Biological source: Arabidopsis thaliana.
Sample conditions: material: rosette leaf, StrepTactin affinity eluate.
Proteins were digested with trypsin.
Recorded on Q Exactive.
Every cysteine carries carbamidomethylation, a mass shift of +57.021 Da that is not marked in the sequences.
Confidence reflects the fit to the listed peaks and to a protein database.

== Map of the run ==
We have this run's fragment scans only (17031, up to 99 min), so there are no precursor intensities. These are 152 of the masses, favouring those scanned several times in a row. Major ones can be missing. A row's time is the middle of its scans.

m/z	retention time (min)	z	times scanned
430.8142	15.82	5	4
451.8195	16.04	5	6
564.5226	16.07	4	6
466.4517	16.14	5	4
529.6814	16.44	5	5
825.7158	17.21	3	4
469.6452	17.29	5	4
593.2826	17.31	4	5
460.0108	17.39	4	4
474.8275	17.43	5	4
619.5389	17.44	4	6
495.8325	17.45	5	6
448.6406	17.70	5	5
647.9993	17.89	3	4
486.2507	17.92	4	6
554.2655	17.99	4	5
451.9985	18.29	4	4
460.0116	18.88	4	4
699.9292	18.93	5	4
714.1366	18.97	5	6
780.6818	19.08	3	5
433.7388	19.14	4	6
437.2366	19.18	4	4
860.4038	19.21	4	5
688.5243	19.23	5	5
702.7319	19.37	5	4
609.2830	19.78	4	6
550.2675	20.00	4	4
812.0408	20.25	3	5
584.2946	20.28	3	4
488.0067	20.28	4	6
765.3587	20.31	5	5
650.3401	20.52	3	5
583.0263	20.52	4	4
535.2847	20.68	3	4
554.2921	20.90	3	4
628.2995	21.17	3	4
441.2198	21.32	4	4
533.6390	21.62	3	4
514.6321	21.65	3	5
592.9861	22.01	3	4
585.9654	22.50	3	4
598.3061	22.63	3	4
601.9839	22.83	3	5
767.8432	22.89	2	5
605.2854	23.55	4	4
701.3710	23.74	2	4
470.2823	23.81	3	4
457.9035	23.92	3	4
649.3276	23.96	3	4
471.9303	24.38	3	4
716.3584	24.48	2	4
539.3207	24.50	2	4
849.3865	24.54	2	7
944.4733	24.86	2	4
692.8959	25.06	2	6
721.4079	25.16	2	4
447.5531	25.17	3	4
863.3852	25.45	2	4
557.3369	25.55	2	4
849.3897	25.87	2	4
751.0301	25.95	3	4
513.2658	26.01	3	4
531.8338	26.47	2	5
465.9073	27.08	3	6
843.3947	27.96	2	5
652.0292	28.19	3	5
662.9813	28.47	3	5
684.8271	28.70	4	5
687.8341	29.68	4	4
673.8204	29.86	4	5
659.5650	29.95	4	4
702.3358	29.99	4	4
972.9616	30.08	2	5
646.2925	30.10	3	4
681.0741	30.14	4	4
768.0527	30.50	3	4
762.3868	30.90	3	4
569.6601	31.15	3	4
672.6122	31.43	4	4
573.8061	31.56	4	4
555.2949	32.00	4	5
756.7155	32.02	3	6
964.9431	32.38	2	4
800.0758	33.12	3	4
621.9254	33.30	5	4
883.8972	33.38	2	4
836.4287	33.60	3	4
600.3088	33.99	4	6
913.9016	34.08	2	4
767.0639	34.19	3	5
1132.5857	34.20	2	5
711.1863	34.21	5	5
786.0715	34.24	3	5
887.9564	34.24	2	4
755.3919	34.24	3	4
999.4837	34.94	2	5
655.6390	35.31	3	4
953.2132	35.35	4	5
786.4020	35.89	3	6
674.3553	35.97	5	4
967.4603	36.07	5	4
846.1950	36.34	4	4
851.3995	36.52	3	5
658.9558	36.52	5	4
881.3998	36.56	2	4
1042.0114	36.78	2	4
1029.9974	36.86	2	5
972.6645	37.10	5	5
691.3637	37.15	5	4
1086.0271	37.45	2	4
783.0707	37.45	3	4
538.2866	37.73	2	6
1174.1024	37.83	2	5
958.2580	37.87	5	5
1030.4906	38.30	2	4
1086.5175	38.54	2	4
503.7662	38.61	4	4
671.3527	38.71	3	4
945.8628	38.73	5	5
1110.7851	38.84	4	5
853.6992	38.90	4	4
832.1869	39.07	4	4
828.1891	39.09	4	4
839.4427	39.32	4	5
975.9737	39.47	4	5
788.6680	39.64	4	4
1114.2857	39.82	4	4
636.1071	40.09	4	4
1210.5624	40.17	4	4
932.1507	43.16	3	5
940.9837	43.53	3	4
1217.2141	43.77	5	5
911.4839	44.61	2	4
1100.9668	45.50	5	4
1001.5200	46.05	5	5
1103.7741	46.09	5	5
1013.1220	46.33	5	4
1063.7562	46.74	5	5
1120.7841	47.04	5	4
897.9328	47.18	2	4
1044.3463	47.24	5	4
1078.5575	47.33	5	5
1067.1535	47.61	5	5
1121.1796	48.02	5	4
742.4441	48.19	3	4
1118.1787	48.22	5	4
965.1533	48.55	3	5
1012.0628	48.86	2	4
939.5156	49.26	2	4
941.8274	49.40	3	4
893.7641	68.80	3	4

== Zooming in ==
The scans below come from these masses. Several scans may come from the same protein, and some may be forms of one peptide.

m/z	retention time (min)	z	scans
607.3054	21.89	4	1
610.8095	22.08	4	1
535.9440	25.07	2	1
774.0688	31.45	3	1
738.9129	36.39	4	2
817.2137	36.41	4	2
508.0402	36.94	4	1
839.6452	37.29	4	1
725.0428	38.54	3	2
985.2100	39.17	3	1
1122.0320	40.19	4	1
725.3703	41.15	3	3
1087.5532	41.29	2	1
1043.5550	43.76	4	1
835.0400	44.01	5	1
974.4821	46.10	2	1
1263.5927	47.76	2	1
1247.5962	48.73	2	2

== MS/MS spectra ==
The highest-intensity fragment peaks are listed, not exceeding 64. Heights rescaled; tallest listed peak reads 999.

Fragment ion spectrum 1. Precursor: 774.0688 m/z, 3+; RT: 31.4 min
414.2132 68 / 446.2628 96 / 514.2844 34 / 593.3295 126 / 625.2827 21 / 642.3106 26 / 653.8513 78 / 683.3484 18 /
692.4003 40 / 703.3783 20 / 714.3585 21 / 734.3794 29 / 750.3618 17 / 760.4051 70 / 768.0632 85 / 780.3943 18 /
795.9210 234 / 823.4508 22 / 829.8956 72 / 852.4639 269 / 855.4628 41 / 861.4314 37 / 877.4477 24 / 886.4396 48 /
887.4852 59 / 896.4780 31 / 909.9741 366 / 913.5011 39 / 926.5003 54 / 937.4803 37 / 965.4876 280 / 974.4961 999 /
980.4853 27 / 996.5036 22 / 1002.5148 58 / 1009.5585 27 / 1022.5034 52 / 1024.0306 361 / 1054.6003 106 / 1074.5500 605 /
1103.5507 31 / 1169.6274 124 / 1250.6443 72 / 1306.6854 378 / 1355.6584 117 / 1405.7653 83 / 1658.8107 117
Candidates, best first:
1. TATVEDIANVHDKAYVFGLEK (prob. 99%)
Source protein: Histone deacetylase 14, chloroplastic (HDA14, Q941D6)
Marked peaks: 446.2628 = y4+, 593.3295 = y5+, 625.2827 = b12-NH3++, 653.8513 = y11++, 692.4003 = y6+, 703.3783 = y12++, 760.4051 = y13++, 768.0632 = prec-H2O+++, 795.9210 = y14++, 852.4639 = y15++, 855.4628 = y7+, 909.9741 = y16++, 926.5003 = y8+, 965.4876 = y17-H2O++, 974.4961 = y17++, 996.5036 = b10-H2O+, 1024.0306 = y18++, 1054.6003 = y9+, 1074.5500 = y19++, 1169.6274 = y10+, 1306.6854 = y11+, 1405.7653 = y12+

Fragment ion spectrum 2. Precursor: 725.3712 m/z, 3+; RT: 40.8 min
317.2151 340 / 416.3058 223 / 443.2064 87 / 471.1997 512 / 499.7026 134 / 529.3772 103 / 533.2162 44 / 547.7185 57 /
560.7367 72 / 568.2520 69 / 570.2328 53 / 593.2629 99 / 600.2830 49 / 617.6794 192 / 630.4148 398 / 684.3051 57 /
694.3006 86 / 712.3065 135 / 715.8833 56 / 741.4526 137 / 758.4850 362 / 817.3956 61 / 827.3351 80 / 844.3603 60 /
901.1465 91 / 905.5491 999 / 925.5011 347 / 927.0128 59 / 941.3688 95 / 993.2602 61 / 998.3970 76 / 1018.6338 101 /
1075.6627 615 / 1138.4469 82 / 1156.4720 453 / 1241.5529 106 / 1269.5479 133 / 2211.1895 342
Candidates, best first:
1. HADFPGSN[+0.9840]NGTGLFQTIVGLK (prob. 65%)
2. HADFPGSNN[+0.9840]GTGLFQTIVGLK (prob. 35%)
Source protein: Phosphoribulokinase, chloroplastic (At1g32060, P25697)
Marked peaks for the first candidate: 317.2151 = y3+, 443.2064 = a4+, 471.1997 = b4+, 499.7026 = b10++, 529.3772 = y5+, 568.2520 = b5+, 570.2328 = b12-NH3++, 630.4148 = y6+, 694.3006 = b7-H2O+, 712.3065 = b7+, 741.4526 = y7-NH3+, 758.4850 = y7+, 827.3351 = b8+, 905.5491 = y8+, 941.3688 = b9+, 998.3970 = b10+, 1018.6338 = y9+, 1075.6627 = y10+, 1138.4469 = b12-H2O+, 1156.4720 = b12+, 1241.5529 = a13+, 1269.5479 = b13+

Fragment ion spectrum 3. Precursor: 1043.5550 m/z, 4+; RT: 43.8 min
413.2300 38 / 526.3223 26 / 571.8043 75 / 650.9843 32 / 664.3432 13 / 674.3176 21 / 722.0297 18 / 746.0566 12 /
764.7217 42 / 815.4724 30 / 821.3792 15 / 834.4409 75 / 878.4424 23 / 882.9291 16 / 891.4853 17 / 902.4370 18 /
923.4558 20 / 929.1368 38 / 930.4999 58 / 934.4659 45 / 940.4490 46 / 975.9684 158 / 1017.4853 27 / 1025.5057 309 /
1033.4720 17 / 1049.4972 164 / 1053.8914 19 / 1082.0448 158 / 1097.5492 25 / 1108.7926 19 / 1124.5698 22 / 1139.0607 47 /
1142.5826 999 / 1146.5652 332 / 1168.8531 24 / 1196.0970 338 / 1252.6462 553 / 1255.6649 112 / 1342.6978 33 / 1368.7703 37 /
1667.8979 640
Candidates, best first:
1. KPDFDAFIDPQKQYADAVIEVLPTTLIPDDNEGKVLR (prob. 90%)
Source protein: Phosphoribulokinase, chloroplastic (At1g32060, P25697)
Marked peaks: 526.3223 = int(PTTLI), 571.8043 = y10++, 650.9843 = b17+++, 674.3176 = b6+, 764.7217 = b20+++, 815.4724 = y7+, 821.3792 = b7+, 834.4409 = y15++, 882.9291 = b15++, 930.4999 = y8+, 934.4659 = b8+, 940.4490 = b16++, 975.9684 = b17++, 1025.5057 = b18++, 1049.4972 = b9+, 1082.0448 = b19++, 1124.5698 = y10-H2O+, 1142.5826 = y10+, 1146.5652 = b10+, 1196.0970 = b21++, 1252.6462 = b22++, 1255.6649 = y11+, 1342.6978 = b24-H2O++, 1368.7703 = y12+, 1667.8979 = y15+

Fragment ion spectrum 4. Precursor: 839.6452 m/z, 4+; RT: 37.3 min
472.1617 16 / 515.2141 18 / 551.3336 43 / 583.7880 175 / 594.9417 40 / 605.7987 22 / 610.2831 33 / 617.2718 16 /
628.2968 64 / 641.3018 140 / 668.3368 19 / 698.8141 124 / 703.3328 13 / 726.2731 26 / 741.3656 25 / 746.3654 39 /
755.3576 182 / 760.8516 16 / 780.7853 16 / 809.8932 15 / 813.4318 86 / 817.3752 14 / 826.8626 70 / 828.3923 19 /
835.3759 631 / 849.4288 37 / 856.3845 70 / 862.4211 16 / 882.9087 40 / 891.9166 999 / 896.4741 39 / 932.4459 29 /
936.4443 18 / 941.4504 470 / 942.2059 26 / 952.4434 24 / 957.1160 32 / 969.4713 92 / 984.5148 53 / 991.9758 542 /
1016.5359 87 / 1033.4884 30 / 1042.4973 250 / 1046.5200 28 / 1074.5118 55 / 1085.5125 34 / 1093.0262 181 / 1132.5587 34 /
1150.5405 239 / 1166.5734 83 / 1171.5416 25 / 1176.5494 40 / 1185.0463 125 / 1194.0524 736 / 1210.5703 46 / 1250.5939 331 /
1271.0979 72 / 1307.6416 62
Candidates, best first:
1. GGNPDSNTLISDTTTVICLDDYHSLDRYGR (prob. 90%)
Source protein: Phosphoribulokinase, chloroplastic (At1g32060, P25697)
Marked peaks: 515.2141 = int(PDSNT), 583.7880 = y9++, 594.9417 = y14+++, 628.2968 = int(PDSNTL), 641.3018 = y10++, 698.8141 = y11++, 726.2731 = b8-NH3+, 755.3576 = y12++, 826.8626 = y13-NH3++, 835.3759 = y13++, 849.4288 = y7-NH3+, 856.3845 = b9+, 882.9087 = y14-H2O++, 891.9166 = y14++, 932.4459 = y15-H2O++, 941.4504 = y15++, 952.4434 = b10-NH3+, 969.4713 = b10+, 991.9758 = y16++, 1033.4884 = y17-H2O++, 1042.4973 = y17++, 1093.0262 = y18++, 1150.5405 = y19++, 1166.5734 = y9+, 1185.0463 = y20-H2O++, 1194.0524 = y20++, 1250.5939 = y21++

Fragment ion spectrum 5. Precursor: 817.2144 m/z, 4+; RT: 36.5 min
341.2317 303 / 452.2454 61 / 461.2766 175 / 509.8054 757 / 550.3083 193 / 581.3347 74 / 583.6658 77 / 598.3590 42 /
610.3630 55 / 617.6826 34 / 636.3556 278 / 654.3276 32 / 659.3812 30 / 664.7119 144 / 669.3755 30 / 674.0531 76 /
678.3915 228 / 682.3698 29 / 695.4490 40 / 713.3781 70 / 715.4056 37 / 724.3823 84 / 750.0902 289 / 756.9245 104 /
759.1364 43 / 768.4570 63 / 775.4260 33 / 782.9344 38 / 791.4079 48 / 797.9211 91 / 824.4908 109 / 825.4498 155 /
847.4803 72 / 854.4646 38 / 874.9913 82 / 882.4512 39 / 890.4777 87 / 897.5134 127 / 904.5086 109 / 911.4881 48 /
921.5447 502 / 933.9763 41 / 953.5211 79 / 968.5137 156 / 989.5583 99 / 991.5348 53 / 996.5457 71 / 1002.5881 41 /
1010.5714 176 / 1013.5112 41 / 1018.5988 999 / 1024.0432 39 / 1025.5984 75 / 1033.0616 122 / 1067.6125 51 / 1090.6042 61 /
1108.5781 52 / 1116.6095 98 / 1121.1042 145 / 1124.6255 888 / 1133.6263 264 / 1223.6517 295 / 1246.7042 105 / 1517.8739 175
Candidates, best first:
1. ALKN[+0.9840]GIAVEKPIYNHVTGLLDPPELIQPPK (prob. 90%)
Source protein: Phosphoribulokinase, chloroplastic (At1g32060, P25697)
Marked peaks: 452.2454 = y4-NH3+, 461.2766 = y8++, 509.8054 = y9++, 581.3347 = b6-NH3+, 583.6658 = b16+++, 598.3590 = b6+, 636.3556 = b18+++, 674.0531 = b19+++, 695.4490 = y6+, 715.4056 = y19+++, 724.3823 = int(PIYNHV), 750.0902 = b21+++, 756.9245 = b14++, 768.4570 = b8+, 824.4908 = y7+, 825.4498 = b15++, 874.9913 = b16++, 897.5134 = b9+, 904.5086 = y8-NH3+, 921.5447 = y8+, 1010.5714 = b19++, 1018.5988 = y9+, 1025.5984 = b10+, 1116.6095 = y10-NH3+, 1121.1042 = y20++, 1124.6255 = b21++, 1133.6263 = y10+, 1246.7042 = y11+, 1517.8739 = y14+

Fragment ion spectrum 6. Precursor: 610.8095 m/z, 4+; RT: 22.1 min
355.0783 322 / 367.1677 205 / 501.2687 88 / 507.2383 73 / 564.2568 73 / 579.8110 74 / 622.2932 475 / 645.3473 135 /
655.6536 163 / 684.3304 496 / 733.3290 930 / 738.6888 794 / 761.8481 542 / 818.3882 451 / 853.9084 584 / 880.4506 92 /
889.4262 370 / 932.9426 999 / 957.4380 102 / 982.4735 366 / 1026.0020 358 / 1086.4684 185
Candidates, best first:
1. LIYSVSAALGHNKESHPE[+14.0157]CSAR (prob. 50%)
2. LIYSVSAALGHNKESHPECSAR[+14.0157] (prob. 40%)
3. none of these (prob. 10%)
Source protein: Histone deacetylase 14, chloroplastic (HDA14, Q941D6)
Marked peaks for the first candidate: 367.1677 = y6++, 622.2932 = y17+++, 684.3304 = y19+++, 733.3290 = y6+, 738.6888 = y20+++, 761.8481 = y13++, 818.3882 = y14++, 853.9084 = y15++, 889.4262 = y16++, 932.9426 = y17++, 957.4380 = y8+, 982.4735 = y18++, 1026.0020 = y19++, 1086.4684 = y9+

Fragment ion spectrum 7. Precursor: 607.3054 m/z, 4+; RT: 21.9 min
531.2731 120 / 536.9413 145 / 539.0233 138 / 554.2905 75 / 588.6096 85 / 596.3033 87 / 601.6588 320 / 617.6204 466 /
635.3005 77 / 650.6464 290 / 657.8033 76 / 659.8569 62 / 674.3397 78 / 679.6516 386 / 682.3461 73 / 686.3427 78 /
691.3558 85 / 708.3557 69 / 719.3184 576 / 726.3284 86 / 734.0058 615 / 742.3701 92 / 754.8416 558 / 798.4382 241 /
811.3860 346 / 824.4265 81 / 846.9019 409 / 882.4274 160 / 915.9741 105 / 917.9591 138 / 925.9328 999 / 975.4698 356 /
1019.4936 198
Candidates, best first:
1. LIYSVSAALGHNKESHPECSAR (prob. 99%)
Source protein: Histone deacetylase 14, chloroplastic (HDA14, Q941D6)
Marked peaks: 588.6096 = y16+++, 617.6204 = y17+++, 650.6464 = y18+++, 657.8033 = y11++, 679.6516 = y19+++, 719.3184 = y6+, 726.3284 = y12++, 734.0058 = y20+++, 754.8416 = y13++, 811.3860 = y14++, 846.9019 = y15++, 882.4274 = y16++, 925.9328 = y17++, 975.4698 = y18++

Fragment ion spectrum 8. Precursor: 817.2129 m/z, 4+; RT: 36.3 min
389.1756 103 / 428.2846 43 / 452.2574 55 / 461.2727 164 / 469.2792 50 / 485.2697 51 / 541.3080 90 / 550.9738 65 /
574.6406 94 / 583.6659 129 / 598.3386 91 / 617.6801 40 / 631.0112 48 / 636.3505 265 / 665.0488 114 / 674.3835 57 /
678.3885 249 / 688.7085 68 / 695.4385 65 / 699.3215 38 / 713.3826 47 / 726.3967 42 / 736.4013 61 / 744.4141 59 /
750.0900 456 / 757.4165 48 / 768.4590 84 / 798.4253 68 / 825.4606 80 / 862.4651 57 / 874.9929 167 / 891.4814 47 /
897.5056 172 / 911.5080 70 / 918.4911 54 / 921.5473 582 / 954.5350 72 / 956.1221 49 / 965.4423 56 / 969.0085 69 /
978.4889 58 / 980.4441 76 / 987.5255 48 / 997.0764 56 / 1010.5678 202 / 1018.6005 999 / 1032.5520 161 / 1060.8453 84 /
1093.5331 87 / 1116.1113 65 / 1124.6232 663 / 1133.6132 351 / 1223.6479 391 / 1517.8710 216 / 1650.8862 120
The same precursor as scan 5 and at about the same time. The peaks in common include that scan's b21++, b21+++, y6+, y8+, y8++, y9+, y10+ and y14+.
Candidates, best first:
1. ALKN[+0.9840]GIAVEKPIYNHVTGLLDPPELIQPPK (prob. 80%)
2. none of these (prob. 20%)
Source protein: Phosphoribulokinase, chloroplastic (At1g32060, P25697), if the peptide is right
Marked peaks: 452.2574 = y4-NH3+, 461.2727 = y8++, 469.2792 = y4+, 485.2697 = b5+, 583.6659 = b16+++, 636.3505 = b18+++, 678.3885 = int(PPELIQ), 695.4385 = y6+, 750.0900 = b21+++, 768.4590 = b8+, 825.4606 = b15++, 874.9929 = b16++, 897.5056 = b9+, 921.5473 = y8+, 1010.5678 = b19++, 1018.6005 = y9+, 1116.1113 = b21-NH3++, 1124.6232 = b21++, 1133.6132 = y10+, 1517.8710 = y14+

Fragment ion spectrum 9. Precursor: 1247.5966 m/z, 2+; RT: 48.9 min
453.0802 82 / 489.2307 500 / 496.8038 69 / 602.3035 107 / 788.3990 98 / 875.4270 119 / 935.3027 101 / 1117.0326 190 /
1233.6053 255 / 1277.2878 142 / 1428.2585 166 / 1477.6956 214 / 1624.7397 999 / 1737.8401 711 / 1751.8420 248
Candidates, best first:
1. YFSPVYLFDEGSTISWIPCGR (prob. 90%)
Source protein: Phosphoribulokinase, chloroplastic (At1g32060, P25697)
Marked peaks: 489.2307 = y4+, 602.3035 = y5+, 788.3990 = y6+, 875.4270 = y7+, 1233.6053 = y11+, 1477.6956 = y13+, 1624.7397 = y14+, 1737.8401 = y15+

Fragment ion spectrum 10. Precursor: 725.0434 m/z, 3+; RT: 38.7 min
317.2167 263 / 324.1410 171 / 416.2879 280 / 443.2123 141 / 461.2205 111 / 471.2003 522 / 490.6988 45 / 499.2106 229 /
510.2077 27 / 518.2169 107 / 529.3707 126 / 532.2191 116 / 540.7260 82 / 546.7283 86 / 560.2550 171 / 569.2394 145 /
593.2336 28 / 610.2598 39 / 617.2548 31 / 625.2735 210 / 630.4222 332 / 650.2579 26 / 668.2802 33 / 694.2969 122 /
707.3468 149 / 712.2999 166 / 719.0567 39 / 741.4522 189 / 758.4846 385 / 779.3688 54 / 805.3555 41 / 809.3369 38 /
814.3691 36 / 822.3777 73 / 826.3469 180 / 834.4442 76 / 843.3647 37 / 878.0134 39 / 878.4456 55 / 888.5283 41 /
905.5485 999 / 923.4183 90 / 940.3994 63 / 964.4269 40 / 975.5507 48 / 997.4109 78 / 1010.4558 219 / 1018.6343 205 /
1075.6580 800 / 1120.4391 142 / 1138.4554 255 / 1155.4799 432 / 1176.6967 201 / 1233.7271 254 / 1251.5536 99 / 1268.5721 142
Candidates, best first:
1. HADFPGSNNGTGLFQTIVGLK (prob. 99%)
Source protein: Phosphoribulokinase, chloroplastic (At1g32060, P25697)
Marked peaks: 317.2167 = y3+, 416.2879 = y4+, 471.2003 = b4+, 490.6988 = b10-NH3++, 499.2106 = b10++, 529.3707 = y5+, 540.7260 = b11-H2O++, 569.2394 = b12-H2O++, 625.2735 = b6+, 630.4222 = y6+, 694.2969 = b7-H2O+, 712.2999 = b7+, 741.4522 = y7-NH3+, 758.4846 = y7+, 809.3369 = b8-NH3+, 814.3691 = b16-NH3++, 826.3469 = b8+, 888.5283 = y8-NH3+, 905.5485 = y8+, 940.3994 = b9+, 997.4109 = b10+, 1018.6343 = y9+, 1075.6580 = y10+, 1138.4554 = b12-NH3+, 1155.4799 = b12+, 1176.6967 = y11+, 1233.7271 = y12+, 1251.5536 = b13-NH3+, 1268.5721 = b13+
Looks chimeric with: GILGYTEDDVVSTDFVGDNR/3 at m/z 724.68, with 707.3468 = y6+, 822.3777 = y7+, 923.4183 = y8+, 964.4269 = b9+, 1010.4558 = y9+

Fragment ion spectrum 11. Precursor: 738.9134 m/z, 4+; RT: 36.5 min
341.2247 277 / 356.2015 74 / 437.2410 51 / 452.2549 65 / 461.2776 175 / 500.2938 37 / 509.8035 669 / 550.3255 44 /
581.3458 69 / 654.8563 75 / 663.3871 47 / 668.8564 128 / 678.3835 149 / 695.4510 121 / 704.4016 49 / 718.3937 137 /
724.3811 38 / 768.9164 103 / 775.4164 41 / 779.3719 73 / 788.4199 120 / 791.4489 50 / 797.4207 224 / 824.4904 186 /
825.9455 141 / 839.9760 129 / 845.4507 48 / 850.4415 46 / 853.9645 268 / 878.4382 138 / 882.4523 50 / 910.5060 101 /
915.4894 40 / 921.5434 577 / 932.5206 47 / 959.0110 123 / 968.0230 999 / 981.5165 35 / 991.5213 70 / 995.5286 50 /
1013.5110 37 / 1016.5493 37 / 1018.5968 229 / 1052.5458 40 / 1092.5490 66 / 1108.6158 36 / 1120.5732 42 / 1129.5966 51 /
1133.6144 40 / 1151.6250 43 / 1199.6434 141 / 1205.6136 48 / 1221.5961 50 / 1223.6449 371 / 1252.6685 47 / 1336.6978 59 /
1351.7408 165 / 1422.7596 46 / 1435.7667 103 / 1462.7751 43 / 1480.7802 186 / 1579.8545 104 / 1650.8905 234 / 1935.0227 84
Relative to scan 5, this peptide measures about 313.20 Da lighter. The peaks in common include scan 5's y6+, y7+, y8+, y8++, y9+, y9++ and y10+. Shifted by that mass, divided by the ion's charge: scan 5's b15++ to 668.8564 (b12++ here), b16++ to 718.3937 (b13++ here), b19++ to 853.9645 (b16++ here), b21++ to 968.0230 (b18++ here).
Candidates, best first:
1. NGIAVEKPIYNHVTGLLDPPELIQPPK (prob. 90%)
Source protein: Phosphoribulokinase, chloroplastic (At1g32060, P25697)
Marked peaks: 341.2247 = y3+, 437.2410 = int(PPEL), 452.2549 = y4-NH3+, 461.2776 = y8++, 509.8035 = y9++, 550.3255 = int(PPELI), 668.8564 = b12++, 678.3835 = int(PPELIQ), 695.4510 = y6+, 718.3937 = b13++, 724.3811 = int(PIYNHV), 768.9164 = b14++, 788.4199 = b15-H2O++, 791.4489 = b8-H2O+, 797.4207 = b15++, 824.4904 = y7+, 845.4507 = b16-NH3++, 853.9645 = b16++, 910.5060 = b17++, 921.5434 = y8+, 959.0110 = b18-H2O++, 968.0230 = b18++, 1016.5493 = b19++, 1018.5968 = y9+, 1120.5732 = b21-H2O++, 1129.5966 = b21++, 1133.6144 = y10+, 1199.6434 = b11+, 1336.6978 = b12+, 1435.7667 = b13+, 1935.0227 = b18+
Looks chimeric with: LGEHNIDVLEGNEQFINAAK/3 at m/z 737.71, with 663.3871 = y6+, 779.3719 = b7+, 878.4382 = b8+, 991.5213 = b9+

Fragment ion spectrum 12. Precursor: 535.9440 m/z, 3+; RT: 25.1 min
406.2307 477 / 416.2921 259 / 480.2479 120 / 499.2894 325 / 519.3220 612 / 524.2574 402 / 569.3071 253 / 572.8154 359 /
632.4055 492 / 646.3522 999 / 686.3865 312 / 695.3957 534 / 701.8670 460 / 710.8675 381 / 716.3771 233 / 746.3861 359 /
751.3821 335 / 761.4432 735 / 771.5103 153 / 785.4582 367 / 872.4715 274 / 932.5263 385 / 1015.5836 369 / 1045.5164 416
Candidates, best first:
1. NAEFEEDKNLGLVK (prob. 99%)
Source protein: COP9 signalosome complex subunit 3 (AT9943_LOCUS19111, A0A7G2FEI6)
Marked peaks: 416.2921 = y4+, 499.2894 = y9-H2O++, 572.8154 = y10++, 646.3522 = y11++, 701.8670 = y12-H2O++, 710.8675 = y12++, 746.3861 = y13++, 771.5103 = y7+, 1015.5836 = y9+
Looks chimeric with: TNKPQFQEIIASTK/3 at m/z 535.63, with 406.2307 = y4+, 569.3071 = b5+, 716.3771 = b6+, 761.4432 = y7+

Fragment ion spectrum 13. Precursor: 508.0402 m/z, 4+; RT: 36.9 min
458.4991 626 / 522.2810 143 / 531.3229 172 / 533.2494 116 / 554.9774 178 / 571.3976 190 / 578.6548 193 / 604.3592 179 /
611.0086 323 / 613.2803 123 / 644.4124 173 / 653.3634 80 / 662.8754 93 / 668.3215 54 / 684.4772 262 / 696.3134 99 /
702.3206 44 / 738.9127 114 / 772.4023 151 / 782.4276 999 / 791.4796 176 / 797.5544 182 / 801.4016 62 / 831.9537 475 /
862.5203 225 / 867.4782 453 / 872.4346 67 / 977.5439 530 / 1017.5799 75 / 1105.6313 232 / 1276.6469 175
Candidates, best first:
1. VVPAVSEELKDAFLKDIR (prob. 99%)
Source protein: Eukaryotic translation initiation factor 2 subunit alpha (EIF2A, Q9FE78)
Marked peaks: 531.3229 = y4+, 554.9774 = y14+++, 578.6548 = y15+++, 611.0086 = y16+++, 644.4124 = y5+, 738.9127 = y12++, 782.4276 = y13++, 791.4796 = y6+, 831.9537 = y14++, 862.5203 = y7+, 867.4782 = y15++, 977.5439 = y8+, 1105.6313 = y9+

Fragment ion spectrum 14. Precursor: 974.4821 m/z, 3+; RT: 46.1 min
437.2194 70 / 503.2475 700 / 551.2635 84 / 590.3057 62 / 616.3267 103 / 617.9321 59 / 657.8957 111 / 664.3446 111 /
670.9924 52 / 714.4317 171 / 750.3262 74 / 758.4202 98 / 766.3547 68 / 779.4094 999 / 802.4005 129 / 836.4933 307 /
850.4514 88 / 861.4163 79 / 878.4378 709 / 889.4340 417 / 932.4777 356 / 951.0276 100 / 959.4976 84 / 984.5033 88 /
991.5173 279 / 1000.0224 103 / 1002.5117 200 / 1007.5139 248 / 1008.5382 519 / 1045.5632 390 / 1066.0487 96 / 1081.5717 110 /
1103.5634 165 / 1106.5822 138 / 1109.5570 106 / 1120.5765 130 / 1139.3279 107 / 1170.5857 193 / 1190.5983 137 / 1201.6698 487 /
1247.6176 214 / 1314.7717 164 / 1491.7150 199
Candidates, best first:
1. EGVKYFSPVYLFDEGSTISWIPCGR[+14.0157] (prob. 40%)
2. none of these (prob. 60%)
Source protein: Phosphoribulokinase, chloroplastic (At1g32060, P25697), if the peptide is right
Marked peaks: 503.2475 = y4+, 616.3267 = y5+, 802.4005 = y6+, 889.4340 = y7+, 984.5033 = y8-H2O+, 1002.5117 = y8+, 1007.5139 = b9+, 1103.5634 = y9+, 1170.5857 = b10+, 1190.5983 = y10+, 1247.6176 = y11+, 1491.7150 = y13+

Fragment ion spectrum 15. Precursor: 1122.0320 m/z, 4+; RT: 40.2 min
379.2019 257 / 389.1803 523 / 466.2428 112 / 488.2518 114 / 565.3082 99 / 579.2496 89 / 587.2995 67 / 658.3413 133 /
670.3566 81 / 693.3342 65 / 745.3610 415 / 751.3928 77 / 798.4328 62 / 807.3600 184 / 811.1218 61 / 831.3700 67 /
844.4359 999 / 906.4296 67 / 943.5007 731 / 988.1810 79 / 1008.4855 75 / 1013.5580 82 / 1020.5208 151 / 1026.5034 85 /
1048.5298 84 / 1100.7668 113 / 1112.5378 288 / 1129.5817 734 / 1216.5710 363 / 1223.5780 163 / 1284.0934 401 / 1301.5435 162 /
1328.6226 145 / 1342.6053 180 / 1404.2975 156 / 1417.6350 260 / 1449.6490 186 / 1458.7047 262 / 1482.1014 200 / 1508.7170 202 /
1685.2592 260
Candidates, best first: not identified

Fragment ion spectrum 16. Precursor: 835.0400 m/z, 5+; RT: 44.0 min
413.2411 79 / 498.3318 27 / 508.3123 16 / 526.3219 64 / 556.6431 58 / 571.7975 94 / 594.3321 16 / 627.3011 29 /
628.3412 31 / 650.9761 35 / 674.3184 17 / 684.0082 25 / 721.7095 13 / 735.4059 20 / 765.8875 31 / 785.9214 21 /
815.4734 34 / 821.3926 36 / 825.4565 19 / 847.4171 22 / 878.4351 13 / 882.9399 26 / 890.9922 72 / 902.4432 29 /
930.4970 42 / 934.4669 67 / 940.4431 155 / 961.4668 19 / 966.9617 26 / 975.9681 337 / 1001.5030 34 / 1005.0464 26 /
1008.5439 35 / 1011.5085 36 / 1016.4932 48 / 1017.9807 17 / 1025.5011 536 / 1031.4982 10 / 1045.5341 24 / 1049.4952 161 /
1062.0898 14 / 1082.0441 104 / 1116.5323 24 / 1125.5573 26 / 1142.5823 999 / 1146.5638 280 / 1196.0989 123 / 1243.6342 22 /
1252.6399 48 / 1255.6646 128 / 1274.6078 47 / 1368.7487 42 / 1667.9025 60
Same neutral mass as scan 3, at another charge and at about the same time. Shared peaks include that scan's b22++, y7+, y8+, y10+, y10++, y11+, y12+ and y15+.
Candidates, best first:
1. KPDFDAFIDPQKQYADAVIEVLPTTLIPDDNEGKVLR (prob. 99%)
Source protein: Phosphoribulokinase, chloroplastic (At1g32060, P25697)
Marked peaks: 413.2411 = int(AVIE), 498.3318 = y4-NH3+, 526.3219 = int(PTTLI), 556.6431 = y15+++, 571.7975 = y10++, 594.3321 = y16+++, 627.3011 = b16+++, 628.3412 = y11++, 650.9761 = b17+++, 674.3184 = b6+, 684.0082 = b18+++, 721.7095 = b19+++, 735.4059 = y13++, 765.8875 = b13++, 785.9214 = y14++, 815.4734 = y7+, 821.3926 = b7+, 825.4565 = y15-H2O++, 847.4171 = b14++, 882.9399 = b15++, 890.9922 = y16++, 930.4970 = y8+, 934.4669 = b8+, 940.4431 = b16++, 966.9617 = b17-H2O++, 975.9681 = b17++, 1005.0464 = y18++, 1016.4932 = b18-H2O++, 1025.5011 = b18++, 1031.4982 = b9-H2O+, 1045.5341 = y9+, 1049.4952 = b9+, 1082.0441 = b19++, 1125.5573 = y10-NH3+, 1142.5823 = y10+, 1146.5638 = b10+, 1196.0989 = b21++, 1243.6342 = b22-H2O++, 1252.6399 = b22++, 1255.6646 = y11+, 1274.6078 = b11+, 1368.7487 = y12+, 1667.9025 = y15+

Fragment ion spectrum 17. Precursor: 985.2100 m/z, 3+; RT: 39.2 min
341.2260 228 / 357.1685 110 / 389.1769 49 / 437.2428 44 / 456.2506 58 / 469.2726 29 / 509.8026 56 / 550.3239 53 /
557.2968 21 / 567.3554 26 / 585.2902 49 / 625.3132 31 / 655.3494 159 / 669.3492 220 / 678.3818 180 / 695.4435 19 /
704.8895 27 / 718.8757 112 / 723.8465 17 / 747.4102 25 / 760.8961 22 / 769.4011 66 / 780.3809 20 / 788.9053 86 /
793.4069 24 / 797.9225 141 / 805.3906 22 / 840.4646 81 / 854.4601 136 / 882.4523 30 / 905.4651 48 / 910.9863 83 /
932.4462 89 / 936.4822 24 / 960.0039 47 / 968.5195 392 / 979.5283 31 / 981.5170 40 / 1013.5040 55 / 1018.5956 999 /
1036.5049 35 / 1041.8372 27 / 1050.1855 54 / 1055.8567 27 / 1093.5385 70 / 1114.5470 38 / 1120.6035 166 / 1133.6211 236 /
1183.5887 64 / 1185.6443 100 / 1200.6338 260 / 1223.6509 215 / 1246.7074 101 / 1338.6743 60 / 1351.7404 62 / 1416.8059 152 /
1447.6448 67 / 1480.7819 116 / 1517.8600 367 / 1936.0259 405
Compared with scan 11, the neutral mass is about 0.98 Da heavier. Shared peaks include that scan's y6+, y9+, y9++ and y10+. Moved by the same mass, divided by the ion's charge: that scan's b11+ to 1200.6338, b12++ to 669.3492, b13++ to 718.8757, b14++ to 769.4011, b15++ to 797.9225.
Candidates, best first:
1. N[+0.9840]GIAVEKPIYNHVTGLLDPPELIQPPK (prob. 80%)
2. none of these (prob. 20%)
Source protein: Phosphoribulokinase, chloroplastic (At1g32060, P25697), if the peptide is right
Marked peaks: 437.2428 = int(PPEL), 456.2506 = b5+, 469.2726 = y4+, 509.8026 = y9++, 550.3239 = int(PPELI), 557.2968 = a6+, 585.2902 = b6+, 625.3132 = int(PIYNH), 669.3492 = b12++, 678.3818 = int(PPELIQ), 695.4435 = y6+, 718.8757 = b13++, 760.8961 = b14-NH3++, 769.4011 = b14++, 788.9053 = b15-H2O++, 793.4069 = b8-NH3+, 797.9225 = b15++, 854.4601 = b16++, 910.9863 = b17++, 960.0039 = b18-NH3++, 968.5195 = b18++, 979.5283 = prec-NH3+++, 1018.5956 = y9+, 1133.6211 = y10+, 1183.5887 = b11-NH3+, 1200.6338 = b11+, 1246.7074 = y11+, 1416.8059 = y13+, 1517.8600 = y14+, 1936.0259 = b18+

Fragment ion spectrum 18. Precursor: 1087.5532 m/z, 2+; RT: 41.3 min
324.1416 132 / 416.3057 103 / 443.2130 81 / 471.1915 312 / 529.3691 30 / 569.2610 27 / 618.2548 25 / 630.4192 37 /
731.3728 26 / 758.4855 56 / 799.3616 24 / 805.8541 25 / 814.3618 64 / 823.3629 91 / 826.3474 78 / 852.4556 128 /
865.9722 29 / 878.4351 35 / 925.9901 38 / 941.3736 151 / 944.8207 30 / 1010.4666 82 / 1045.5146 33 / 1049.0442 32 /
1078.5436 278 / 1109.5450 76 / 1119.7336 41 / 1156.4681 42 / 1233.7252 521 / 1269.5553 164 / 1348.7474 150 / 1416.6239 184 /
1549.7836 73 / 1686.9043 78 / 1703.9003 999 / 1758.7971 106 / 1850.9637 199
Against scan 10, the neutral mass is about 0.98 Da heavier. Shared peaks include scan 10's b4+, b8+, y5+, y6+, y7+ and y12+. Moved by the same mass: that scan's b9+ to 941.3736, b12+ to 1156.4681, b13+ to 1269.5553.
Candidates, best first:
1. HADFPGSNN[+0.9840]GTGLFQTIVGLK (prob. 99%)
Source protein: Phosphoribulokinase, chloroplastic (At1g32060, P25697)
Marked peaks: 471.1915 = b4+, 529.3691 = y5+, 630.4192 = y6+, 758.4855 = y7+, 814.3618 = b16-H2O++, 823.3629 = b16++, 826.3474 = b8+, 852.4556 = y17++, 925.9901 = y18++, 941.3736 = b9+, 1078.5436 = prec-H2O++, 1156.4681 = b12+, 1233.7252 = y12+, 1269.5553 = b13+, 1348.7474 = y13+, 1416.6239 = b14+, 1703.9003 = y17+, 1758.7971 = b17+, 1850.9637 = y18+

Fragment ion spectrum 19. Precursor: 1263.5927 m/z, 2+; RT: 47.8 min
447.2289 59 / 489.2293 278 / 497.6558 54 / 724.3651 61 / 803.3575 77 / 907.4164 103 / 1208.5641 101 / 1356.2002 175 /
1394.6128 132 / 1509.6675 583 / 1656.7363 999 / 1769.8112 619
Candidates, best first:
1. YFSPVYLFDEGSTISW[+31.9898]IPCGR (prob. 40%)
2. none of these (prob. 60%)
Source protein: Phosphoribulokinase, chloroplastic (At1g32060, P25697), if the peptide is right
Marked peaks: 489.2293 = y4+, 803.3575 = y6-NH3+, 907.4164 = y7+, 1208.5641 = y10+, 1394.6128 = y12+, 1509.6675 = y13+, 1656.7363 = y14+, 1769.8112 = y15+

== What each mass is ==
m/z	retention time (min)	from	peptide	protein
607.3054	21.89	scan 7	LIYSVSAALGHNKESHPECSAR	HDA14
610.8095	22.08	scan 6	LIYSVSAALGHNKESHPE[+14.0157]CSAR (site uncertain)	HDA14
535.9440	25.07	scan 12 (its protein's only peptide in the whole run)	NAEFEEDKNLGLVK	COP9 signalosome complex subunit 3 (A0A7G2FEI6) (rests on one peptide)
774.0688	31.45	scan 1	TATVEDIANVHDKAYVFGLEK	HDA14
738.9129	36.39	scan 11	NGIAVEKPIYNHVTGLLDPPELIQPPK	At1g32060
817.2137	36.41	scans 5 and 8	ALKN[+0.9840]GIAVEKPIYNHVTGLLDPPELIQPPK	At1g32060
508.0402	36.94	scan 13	VVPAVSEELKDAFLKDIR	EIF2A
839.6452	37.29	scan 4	GGNPDSNTLISDTTTVICLDDYHSLDRYGR	At1g32060
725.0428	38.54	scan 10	HADFPGSNNGTGLFQTIVGLK	At1g32060
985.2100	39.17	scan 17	N[+0.9840]GIAVEKPIYNHVTGLLDPPELIQPPK (uncertain)	At1g32060, if the peptide is right
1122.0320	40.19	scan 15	unlabelled	-
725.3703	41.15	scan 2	HADFPGSN[+0.9840]NGTGLFQTIVGLK (site uncertain)	At1g32060
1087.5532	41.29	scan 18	HADFPGSNN[+0.9840]GTGLFQTIVGLK	At1g32060
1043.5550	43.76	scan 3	KPDFDAFIDPQKQYADAVIEVLPTTLIPDDNEGKVLR	At1g32060
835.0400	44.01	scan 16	KPDFDAFIDPQKQYADAVIEVLPTTLIPDDNEGKVLR	At1g32060
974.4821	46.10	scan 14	EGVKYFSPVYLFDEGSTISWIPCGR[+14.0157] (only a guess)	At1g32060, if the peptide is right
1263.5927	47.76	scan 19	YFSPVYLFDEGSTISW[+31.9898]IPCGR (only a guess)	At1g32060, if the peptide is right
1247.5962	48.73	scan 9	YFSPVYLFDEGSTISWIPCGR	At1g32060

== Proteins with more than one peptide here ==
- Scans 1, 6 and 7: 2 peptides of Histone deacetylase 14, chloroplastic (HDA14, Q941D6). These scans cover residues 65-86 and 116-136 of its 423 residues.
- Scans 2, 3, 4, 5, 9, 10, 11, 16 and 18: 6 peptides of Phosphoribulokinase, chloroplastic (At1g32060, P25697). These scans cover residues 83-112, 136-165, 224-260, 271-291 and 354-374 of its 395 residues. Scans 8, 14, 17 and 19 may belong here too.